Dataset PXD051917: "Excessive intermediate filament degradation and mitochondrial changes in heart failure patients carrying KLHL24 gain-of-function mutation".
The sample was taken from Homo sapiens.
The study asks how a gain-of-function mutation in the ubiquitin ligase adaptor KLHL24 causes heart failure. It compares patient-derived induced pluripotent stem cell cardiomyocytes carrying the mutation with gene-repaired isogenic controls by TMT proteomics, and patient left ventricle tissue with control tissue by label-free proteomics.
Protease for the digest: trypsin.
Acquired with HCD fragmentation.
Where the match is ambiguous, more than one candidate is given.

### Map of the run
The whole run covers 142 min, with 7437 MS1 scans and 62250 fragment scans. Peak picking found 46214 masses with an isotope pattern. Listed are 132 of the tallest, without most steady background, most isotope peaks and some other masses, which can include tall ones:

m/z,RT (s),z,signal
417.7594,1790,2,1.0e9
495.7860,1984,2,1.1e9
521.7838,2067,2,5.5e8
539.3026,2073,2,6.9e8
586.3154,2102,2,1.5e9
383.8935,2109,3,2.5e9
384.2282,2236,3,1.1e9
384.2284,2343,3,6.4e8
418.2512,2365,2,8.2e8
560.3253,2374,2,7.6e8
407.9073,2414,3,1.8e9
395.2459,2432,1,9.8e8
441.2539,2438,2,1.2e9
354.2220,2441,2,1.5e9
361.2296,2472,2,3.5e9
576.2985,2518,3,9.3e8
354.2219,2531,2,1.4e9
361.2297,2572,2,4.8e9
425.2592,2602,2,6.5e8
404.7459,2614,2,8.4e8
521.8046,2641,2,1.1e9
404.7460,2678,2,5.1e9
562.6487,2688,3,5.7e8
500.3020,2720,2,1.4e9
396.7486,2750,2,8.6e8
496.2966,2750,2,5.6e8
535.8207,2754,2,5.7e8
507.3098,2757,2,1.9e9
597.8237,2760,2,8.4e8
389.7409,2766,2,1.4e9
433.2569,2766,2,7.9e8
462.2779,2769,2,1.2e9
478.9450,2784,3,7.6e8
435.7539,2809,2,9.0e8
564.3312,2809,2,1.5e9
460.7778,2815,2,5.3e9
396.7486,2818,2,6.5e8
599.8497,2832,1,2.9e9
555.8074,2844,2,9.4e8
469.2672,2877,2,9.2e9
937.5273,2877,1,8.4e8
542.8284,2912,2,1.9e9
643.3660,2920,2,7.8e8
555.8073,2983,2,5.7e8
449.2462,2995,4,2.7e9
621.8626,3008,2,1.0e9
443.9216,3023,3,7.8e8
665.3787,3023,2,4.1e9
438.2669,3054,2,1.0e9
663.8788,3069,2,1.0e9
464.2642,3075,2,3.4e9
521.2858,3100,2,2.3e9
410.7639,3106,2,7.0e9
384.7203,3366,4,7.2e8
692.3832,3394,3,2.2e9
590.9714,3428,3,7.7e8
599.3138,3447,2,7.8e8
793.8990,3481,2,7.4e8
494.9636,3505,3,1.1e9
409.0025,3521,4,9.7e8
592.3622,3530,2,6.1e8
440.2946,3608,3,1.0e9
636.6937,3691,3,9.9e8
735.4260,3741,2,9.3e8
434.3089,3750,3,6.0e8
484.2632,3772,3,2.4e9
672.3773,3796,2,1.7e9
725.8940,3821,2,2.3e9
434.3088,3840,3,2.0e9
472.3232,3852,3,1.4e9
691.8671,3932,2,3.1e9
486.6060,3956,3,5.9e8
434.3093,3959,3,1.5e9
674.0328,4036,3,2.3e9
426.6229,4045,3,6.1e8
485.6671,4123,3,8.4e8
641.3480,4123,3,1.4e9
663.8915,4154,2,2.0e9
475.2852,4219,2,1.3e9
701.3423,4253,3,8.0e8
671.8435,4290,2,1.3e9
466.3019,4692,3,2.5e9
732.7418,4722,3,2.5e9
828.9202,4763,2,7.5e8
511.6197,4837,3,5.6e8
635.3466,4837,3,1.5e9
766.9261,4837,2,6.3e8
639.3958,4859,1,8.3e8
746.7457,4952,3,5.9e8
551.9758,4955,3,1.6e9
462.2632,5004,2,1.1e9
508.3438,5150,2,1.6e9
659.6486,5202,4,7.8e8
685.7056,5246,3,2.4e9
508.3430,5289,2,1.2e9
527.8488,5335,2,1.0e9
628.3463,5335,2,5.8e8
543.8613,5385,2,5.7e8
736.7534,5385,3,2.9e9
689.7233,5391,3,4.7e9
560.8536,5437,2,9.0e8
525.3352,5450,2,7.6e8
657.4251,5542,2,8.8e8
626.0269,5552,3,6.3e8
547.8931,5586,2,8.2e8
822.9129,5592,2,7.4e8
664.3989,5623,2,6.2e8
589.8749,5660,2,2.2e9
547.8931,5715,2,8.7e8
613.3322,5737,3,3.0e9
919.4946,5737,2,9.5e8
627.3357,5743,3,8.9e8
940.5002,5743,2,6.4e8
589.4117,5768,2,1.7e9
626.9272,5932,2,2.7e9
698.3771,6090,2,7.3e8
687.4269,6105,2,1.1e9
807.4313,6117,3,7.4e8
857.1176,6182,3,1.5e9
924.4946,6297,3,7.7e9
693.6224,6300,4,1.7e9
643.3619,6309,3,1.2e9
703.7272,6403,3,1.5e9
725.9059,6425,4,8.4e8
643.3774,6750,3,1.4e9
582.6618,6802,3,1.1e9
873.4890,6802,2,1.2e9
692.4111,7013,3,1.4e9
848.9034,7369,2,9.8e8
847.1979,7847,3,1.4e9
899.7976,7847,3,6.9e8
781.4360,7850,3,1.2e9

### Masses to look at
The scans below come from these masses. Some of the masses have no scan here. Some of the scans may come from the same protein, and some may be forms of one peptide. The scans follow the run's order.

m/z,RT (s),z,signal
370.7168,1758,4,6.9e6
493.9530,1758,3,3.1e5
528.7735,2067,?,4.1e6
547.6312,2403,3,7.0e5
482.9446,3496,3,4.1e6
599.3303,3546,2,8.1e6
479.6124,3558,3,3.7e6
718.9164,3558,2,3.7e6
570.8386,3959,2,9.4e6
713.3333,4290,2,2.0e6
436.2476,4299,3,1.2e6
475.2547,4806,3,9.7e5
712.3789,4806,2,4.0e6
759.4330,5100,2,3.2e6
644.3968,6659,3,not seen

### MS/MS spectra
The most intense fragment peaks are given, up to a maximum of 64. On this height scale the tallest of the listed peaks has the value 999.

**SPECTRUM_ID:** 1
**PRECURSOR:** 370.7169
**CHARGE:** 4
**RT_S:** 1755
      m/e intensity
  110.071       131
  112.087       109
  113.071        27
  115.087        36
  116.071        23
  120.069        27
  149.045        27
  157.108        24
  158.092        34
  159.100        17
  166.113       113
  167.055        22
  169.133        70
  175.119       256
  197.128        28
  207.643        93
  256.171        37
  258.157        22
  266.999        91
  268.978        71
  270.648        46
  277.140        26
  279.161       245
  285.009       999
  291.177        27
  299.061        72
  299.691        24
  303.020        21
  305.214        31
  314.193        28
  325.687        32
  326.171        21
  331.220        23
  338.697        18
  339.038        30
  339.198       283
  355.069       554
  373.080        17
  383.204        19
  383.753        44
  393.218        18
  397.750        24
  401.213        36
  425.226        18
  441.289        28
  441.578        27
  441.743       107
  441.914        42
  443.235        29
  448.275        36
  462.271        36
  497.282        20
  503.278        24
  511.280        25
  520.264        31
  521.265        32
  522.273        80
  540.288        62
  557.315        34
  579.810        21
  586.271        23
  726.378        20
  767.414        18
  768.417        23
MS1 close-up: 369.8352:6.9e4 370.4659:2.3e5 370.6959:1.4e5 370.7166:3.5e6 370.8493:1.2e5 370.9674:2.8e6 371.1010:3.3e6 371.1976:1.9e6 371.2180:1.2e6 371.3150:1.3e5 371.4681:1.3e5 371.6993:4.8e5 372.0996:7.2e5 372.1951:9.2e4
First choice: [TMTpro]-HRPVEPERR, confident
From: Large ribosomal subunit protein bL19m (MRPL19, P49406)
Ions assigned:
110.071 H immonium
112.087 R-NH3 immonium
157.108 y1-H2O
158.092 y1-NH3
166.113 y2 2+
175.119 y1
270.648 y4-NH3 2+
279.161 y4 2+
291.177 b2-NH3 2+
299.691 b2 2+
305.214 intact tag
314.193 y2-NH3
326.171 internal-PVE
331.220 y2
383.204 internal-PER
393.218 y6 2+
397.750 b4 2+
441.743 y7 2+
443.235 y3-NH3
462.271 b5 2+
511.280 y8-NH3 2+
540.288 y4-NH3
557.315 y4
767.414 y6-H2O

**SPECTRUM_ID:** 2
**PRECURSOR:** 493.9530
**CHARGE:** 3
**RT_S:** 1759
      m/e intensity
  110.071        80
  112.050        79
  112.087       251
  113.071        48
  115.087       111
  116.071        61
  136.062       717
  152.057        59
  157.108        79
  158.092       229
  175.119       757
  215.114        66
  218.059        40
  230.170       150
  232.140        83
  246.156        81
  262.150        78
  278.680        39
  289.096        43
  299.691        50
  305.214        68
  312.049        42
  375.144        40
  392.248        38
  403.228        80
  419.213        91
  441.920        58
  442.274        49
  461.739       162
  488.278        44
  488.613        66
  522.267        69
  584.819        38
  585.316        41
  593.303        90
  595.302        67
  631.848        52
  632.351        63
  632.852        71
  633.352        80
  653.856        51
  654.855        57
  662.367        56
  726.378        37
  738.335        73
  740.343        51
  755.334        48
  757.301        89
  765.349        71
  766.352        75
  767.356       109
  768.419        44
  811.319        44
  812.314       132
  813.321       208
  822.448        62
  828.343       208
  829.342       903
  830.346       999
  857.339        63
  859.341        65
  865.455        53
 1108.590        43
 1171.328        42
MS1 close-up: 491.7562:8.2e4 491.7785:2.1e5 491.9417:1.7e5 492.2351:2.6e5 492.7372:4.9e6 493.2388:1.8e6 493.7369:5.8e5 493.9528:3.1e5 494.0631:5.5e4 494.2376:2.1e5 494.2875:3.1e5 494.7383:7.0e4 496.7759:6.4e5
First choice: [TMTpro]-HRPVEPERR, fairly confident
From: Large ribosomal subunit protein bL19m (MRPL19, P49406)
Ions assigned:
110.071 H immonium
112.087 R-NH3 immonium
157.108 y1-H2O
158.092 y1-NH3
175.119 y1
299.691 b2 2+
305.214 intact tag
442.274 b1
488.278 precursor-NH3 3+
488.613 precursor-NH3 3+ isotope
865.455 y7-NH3

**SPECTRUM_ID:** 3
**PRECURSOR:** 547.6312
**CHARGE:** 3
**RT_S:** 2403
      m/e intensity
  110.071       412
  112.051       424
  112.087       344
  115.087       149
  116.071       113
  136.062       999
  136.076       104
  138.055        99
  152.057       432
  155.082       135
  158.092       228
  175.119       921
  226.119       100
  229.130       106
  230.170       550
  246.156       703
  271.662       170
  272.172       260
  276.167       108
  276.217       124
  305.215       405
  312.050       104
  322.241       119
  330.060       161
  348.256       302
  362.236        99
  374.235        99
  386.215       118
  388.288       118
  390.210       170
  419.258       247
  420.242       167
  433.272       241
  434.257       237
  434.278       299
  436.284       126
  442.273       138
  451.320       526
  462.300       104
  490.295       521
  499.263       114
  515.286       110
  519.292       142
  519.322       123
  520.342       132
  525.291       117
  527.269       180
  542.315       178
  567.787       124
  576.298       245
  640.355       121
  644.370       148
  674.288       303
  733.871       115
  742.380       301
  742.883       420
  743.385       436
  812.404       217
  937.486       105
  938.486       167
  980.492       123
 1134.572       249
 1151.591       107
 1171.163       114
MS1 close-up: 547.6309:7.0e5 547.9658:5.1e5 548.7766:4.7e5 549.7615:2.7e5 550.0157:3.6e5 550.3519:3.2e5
First choice: [TMTpro]-GQPGPAATDRNPR, confident
From: Fibroblast growth factor 5 (FGF5, P12034)
Ions assigned:
112.087 R-NH3 immonium
158.092 y1-NH3
175.119 y1
226.119 internal-GPA
271.662 y4 2+
272.172 y2
305.215 intact tag
362.236 b1
386.215 y3
462.300 a2
490.295 b2
499.263 y9 2+
525.291 y4-NH3
542.315 y4
567.787 y11-NH3 2+
576.298 y11 2+
644.370 b4
812.404 y7-NH3
980.492 y9-NH3
1134.572 y11-NH3
1151.591 y11

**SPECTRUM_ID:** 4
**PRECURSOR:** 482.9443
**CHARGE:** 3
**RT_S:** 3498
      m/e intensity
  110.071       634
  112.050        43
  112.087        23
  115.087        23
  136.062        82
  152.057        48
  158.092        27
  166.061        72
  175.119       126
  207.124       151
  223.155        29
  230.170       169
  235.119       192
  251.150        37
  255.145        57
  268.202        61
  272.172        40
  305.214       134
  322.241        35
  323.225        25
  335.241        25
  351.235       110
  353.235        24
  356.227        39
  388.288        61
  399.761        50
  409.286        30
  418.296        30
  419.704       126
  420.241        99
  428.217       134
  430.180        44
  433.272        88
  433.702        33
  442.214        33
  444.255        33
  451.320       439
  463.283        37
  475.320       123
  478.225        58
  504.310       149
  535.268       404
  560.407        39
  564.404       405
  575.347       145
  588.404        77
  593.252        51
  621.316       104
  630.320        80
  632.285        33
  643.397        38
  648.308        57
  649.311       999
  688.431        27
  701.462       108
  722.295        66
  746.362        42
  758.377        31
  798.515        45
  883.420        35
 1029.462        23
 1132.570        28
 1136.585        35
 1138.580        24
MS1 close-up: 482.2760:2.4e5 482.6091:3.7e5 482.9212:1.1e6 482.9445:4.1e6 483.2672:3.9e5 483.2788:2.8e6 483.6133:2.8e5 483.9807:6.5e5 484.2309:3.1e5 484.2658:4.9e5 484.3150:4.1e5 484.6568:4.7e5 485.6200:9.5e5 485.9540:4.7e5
First choice: [TMTpro]-DDNPHLK[TMTpro], confident
From: GrpE protein homolog 1, mitochondrial (GRPEL1, Q9HAV7)
Ions assigned:
110.071 H immonium
207.124 internal-PH-CO
223.155 internal-HL-CO
235.119 internal-PH
251.150 internal-HL
305.214 intact tag
351.235 y3 2+
399.761 y4 2+
420.241 b1
433.702 b5-NH3 2+
442.214 b5 2+
451.320 y1
535.268 b2
564.404 y2
621.316 a3
632.285 b3-NH3
649.311 b3
701.462 y3
746.362 b4
798.515 y4
883.420 b5

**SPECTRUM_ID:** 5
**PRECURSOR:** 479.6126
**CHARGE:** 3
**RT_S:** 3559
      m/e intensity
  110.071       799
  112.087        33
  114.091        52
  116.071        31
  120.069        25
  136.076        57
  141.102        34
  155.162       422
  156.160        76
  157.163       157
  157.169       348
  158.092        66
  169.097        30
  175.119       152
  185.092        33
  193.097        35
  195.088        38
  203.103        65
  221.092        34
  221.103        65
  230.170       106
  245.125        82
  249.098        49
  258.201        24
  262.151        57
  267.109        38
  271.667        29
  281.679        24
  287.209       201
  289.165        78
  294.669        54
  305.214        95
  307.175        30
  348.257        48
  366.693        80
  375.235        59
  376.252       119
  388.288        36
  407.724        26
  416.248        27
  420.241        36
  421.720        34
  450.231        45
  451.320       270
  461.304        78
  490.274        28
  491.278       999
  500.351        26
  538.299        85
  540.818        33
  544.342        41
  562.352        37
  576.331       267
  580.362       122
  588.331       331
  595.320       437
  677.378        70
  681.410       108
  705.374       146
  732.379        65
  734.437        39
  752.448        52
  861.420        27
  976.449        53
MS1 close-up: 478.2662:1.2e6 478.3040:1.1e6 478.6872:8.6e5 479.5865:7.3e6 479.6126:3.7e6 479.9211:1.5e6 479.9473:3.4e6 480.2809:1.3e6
First choice: [TMTpro]-ADPPATEK[TMTpro], confident
From: GrpE protein homolog 1, mitochondrial (GRPEL1, Q9HAV7)
Ions assigned:
281.679 y2-H2O 2+
305.214 intact tag
348.257 a1
376.252 b1
416.248 y5-H2O 2+
451.320 y1
491.278 b2
562.352 y2-H2O
580.362 y2
588.331 b3
681.410 y3
734.437 y4-H2O
752.448 y4

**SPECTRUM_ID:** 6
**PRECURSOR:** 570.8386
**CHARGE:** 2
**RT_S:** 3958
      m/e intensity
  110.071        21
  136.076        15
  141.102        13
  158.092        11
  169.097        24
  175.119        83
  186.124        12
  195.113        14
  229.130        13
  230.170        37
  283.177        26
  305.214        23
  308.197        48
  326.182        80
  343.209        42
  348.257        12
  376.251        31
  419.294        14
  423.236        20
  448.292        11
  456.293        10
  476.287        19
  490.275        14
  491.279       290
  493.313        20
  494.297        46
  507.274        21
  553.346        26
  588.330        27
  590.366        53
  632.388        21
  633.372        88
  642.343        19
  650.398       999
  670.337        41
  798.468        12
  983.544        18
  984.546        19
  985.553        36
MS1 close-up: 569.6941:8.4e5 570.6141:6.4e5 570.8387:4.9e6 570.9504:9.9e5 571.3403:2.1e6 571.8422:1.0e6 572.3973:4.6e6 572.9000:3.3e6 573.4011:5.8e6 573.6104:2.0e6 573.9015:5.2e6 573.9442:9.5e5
First choice: [TMTpro]-ADPPLPAR, confident
From: T-box transcription factor TBX20 (TBX20, Q9UMR3)
Ions assigned:
141.102 internal-PA-CO
158.092 y1-NH3
169.097 internal-PA
175.119 y1
195.113 internal-PP
229.130 y2-NH3
305.214 intact tag
308.197 internal-PPL
326.182 y3-NH3
343.209 y3
348.257 a1
376.251 b1
456.293 y4
476.287 internal-PPLPA
491.279 b2
553.346 y5
588.330 b3
633.372 y6-NH3
650.398 y6
798.468 b5

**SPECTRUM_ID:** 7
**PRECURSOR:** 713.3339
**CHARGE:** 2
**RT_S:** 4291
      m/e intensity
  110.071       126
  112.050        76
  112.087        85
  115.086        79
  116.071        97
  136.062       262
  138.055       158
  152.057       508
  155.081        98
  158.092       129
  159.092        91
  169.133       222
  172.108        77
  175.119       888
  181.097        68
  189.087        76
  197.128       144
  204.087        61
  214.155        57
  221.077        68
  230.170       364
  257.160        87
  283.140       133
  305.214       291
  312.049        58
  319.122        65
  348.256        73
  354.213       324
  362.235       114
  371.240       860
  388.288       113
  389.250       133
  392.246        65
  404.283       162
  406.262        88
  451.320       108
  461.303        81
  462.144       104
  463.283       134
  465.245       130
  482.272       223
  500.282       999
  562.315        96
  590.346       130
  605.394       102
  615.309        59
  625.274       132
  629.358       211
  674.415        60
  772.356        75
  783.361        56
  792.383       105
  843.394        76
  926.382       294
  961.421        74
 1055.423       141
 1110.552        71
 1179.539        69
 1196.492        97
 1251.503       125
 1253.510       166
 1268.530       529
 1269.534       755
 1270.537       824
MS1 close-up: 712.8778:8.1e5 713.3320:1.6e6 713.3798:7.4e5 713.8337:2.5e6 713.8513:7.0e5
First choice: [TMTpro]-C[Carbamidomethyl]C[Carbamidomethyl]WDEPVR, confident
From: Acyl-coenzyme A thioesterase 1 (ACOT1, Q86TX2) (or a close relative)
Ions assigned:
112.087 R-NH3 immonium
158.092 y1-NH3
159.092 W immonium
175.119 y1
257.160 y2-NH3
305.214 intact tag
354.213 y3-NH3
371.240 y3
462.144 internal-C[Carbamidomethyl]WD
465.245 b1
482.272 y4-H2O
500.282 y4
615.309 y5
625.274 b2
783.361 a3
926.382 b4
961.421 y7
1055.423 b5

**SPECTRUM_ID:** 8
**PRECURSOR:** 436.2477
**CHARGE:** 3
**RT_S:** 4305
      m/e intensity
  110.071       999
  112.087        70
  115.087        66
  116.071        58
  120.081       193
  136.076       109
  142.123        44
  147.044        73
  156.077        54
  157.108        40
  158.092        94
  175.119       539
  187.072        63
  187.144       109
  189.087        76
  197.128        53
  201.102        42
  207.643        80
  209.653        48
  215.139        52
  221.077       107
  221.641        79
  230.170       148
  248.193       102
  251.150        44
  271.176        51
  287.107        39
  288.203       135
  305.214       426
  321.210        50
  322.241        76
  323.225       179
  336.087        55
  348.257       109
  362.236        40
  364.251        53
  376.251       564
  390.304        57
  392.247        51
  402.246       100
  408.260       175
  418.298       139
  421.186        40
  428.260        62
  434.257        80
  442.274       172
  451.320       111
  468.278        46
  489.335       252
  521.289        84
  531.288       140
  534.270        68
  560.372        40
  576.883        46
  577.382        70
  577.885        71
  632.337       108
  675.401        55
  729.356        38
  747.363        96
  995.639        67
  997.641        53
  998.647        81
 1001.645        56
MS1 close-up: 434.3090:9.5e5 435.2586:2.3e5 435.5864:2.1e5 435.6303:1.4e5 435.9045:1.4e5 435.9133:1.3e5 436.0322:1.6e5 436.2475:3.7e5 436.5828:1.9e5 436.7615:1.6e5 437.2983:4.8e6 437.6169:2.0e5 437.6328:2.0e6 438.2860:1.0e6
First choice: [TMTpro]-ALADTENLR, confident
From: GrpE protein homolog 1, mitochondrial (GRPEL1, Q9HAV7)
Ions assigned:
112.087 R-NH3 immonium
157.108 y1-H2O
158.092 y1-NH3
175.119 y1
271.176 y2-NH3
288.203 y2
305.214 intact tag
348.257 a1
376.251 b1
402.246 y3
489.335 b2
531.288 y4
560.372 b3
632.337 y5
675.401 b4
729.356 y6-H2O
747.363 y6

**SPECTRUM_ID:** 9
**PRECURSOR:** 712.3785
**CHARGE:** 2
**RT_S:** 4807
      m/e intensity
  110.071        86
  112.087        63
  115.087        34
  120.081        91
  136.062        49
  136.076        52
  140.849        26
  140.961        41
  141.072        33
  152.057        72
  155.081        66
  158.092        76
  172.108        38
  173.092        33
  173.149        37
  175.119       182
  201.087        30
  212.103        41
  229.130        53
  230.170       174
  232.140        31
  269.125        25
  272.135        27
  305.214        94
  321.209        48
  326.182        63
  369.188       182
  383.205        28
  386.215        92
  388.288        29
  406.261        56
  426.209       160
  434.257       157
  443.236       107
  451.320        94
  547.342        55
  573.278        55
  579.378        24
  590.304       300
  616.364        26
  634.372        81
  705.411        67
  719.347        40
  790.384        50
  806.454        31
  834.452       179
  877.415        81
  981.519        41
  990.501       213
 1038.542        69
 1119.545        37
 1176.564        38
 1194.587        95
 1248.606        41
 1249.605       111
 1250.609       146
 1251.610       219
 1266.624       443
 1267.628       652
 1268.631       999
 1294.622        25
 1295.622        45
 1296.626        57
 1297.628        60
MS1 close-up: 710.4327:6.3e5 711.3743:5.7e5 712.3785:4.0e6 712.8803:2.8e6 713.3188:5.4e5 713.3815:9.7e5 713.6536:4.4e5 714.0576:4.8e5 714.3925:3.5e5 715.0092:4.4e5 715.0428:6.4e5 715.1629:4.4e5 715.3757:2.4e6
First choice: [TMTpro]-ELSAEFGPGGR, confident
From: Alpha-ketoglutarate-dependent dioxygenase alkB homolog 4 (ALKBH4, Q9NXW9)
Ions assigned:
112.087 R-NH3 immonium
120.081 F immonium
158.092 y1-NH3
175.119 y1
212.103 internal-GPG
232.140 y2
269.125 internal-GPGG
272.135 y3-NH3
305.214 intact tag
369.188 y4-NH3
386.215 y4
406.261 a1
426.209 y5-NH3
434.257 b1
443.236 y5
547.342 b2
573.278 y6-NH3
590.304 y6
616.364 b3-H2O
634.372 b3
705.411 b4
719.347 y7
790.384 y8
806.454 a5
834.452 b5
877.415 y9
981.519 b6
990.501 y10
1038.542 b7

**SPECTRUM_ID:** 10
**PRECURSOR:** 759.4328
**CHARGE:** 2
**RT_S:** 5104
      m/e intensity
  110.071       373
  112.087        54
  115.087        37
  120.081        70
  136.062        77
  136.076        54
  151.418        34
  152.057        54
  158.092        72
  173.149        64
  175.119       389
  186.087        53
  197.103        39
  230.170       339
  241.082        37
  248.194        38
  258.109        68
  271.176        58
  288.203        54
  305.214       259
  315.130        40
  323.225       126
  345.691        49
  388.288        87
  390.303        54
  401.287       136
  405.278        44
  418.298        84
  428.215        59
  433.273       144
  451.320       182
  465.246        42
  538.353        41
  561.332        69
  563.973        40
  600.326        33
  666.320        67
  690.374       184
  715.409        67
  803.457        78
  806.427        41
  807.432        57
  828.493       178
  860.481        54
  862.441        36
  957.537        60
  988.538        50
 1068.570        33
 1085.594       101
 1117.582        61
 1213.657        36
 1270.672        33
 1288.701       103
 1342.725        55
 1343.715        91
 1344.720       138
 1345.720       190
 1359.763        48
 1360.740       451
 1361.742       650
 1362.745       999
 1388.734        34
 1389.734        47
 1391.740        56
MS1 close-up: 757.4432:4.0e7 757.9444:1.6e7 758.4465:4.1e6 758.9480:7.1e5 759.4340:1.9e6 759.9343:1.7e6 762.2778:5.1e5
First choice: [TMTpro]-QQELGQELLR, confident
From: Alpha-ketoglutarate-dependent dioxygenase alkB homolog 4 (ALKBH4, Q9NXW9)
Ions assigned:
112.087 R-NH3 immonium
158.092 y1-NH3
175.119 y1
271.176 y2-NH3
288.203 y2
305.214 intact tag
315.130 internal-GQE
401.287 y3
405.278 a1
428.215 internal-QELG
433.273 b1
561.332 b2
690.374 b3
715.409 y6
803.457 b4
828.493 y7
860.481 b5
957.537 y8
988.538 b6
1068.570 y9-NH3
1085.594 y9
1117.582 b7

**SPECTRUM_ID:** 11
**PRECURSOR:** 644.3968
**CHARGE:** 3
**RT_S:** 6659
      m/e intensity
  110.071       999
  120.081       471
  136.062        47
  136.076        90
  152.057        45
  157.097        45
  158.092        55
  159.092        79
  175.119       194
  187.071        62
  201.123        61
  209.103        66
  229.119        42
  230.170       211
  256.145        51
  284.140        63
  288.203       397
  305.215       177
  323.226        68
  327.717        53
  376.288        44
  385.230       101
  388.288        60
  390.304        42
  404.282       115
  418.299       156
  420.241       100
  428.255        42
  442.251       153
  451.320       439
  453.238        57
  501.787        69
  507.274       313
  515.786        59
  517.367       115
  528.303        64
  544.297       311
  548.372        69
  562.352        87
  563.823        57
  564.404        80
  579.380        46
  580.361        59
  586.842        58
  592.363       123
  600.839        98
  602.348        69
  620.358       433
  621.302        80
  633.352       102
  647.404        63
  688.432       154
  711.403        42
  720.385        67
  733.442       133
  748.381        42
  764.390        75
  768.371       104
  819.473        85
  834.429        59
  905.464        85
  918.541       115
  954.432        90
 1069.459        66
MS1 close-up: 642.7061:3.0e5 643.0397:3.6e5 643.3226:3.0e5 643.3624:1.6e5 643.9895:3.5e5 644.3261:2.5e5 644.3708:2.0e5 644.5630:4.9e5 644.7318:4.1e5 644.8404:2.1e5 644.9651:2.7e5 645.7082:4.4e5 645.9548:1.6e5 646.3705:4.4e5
First choice: [TMTpro]-VLGNMVHAIQIK[TMTpro], confident
From: Neurofibromin (NF1, P21359)
Ions assigned:
110.071 H immonium
305.215 intact tag
376.288 a1
404.282 b1
451.320 y1
517.367 b2
528.303 b7 2+
563.823 b8 2+
564.404 y2
620.358 b9 2+
688.432 b4
819.473 b5
918.541 b6
Further peaks fit a co-eluting peptide: [TMTpro]-DSLLQDGEFSMDLR, 3+, precursor 643.99. Ions: y1 175.119, y2 288.203, b2 507.274, y5 621.302, b4 733.442, y6 768.371, y8 954.432, y9 1069.459

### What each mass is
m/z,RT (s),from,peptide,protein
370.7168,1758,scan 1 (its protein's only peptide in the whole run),[TMTpro]-HRPVEPERR,MRPL19 (rests on one peptide)
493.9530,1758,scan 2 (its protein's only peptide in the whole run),[TMTpro]-HRPVEPERR,MRPL19 (rests on one peptide)
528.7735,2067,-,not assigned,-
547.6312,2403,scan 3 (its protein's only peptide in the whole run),[TMTpro]-GQPGPAATDRNPR,FGF5 (rests on one peptide)
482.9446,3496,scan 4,[TMTpro]-DDNPHLK[TMTpro],GRPEL1
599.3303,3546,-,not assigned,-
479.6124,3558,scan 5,[TMTpro]-ADPPATEK[TMTpro],GRPEL1
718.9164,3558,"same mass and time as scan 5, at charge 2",[TMTpro]-ADPPATEK[TMTpro],GRPEL1
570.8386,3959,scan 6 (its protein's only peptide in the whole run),[TMTpro]-ADPPLPAR,TBX20 (rests on one peptide)
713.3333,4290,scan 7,[TMTpro]-C[Carbamidomethyl]C[Carbamidomethyl]WDEPVR,ACOT1 (or a close relative)
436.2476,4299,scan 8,[TMTpro]-ALADTENLR,GRPEL1
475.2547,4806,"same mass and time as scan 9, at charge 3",[TMTpro]-ELSAEFGPGGR,ALKBH4
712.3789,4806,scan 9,[TMTpro]-ELSAEFGPGGR,ALKBH4
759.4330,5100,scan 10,[TMTpro]-QQELGQELLR,ALKBH4
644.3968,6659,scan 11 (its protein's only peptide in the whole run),[TMTpro]-VLGNMVHAIQIK[TMTpro],NF1 (rests on one peptide)

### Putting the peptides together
- Scans 4, 5 and 8: 3 peptides of GrpE protein homolog 1, mitochondrial (GRPEL1, Q9HAV7). These scans cover residues 51-58, 81-89 and 132-138 of its 217 residues.
- Scans 9 and 10: 2 peptides of Alpha-ketoglutarate-dependent dioxygenase alkB homolog 4 (ALKBH4, Q9NXW9). These scans cover residues 272-292 of its 302 residues.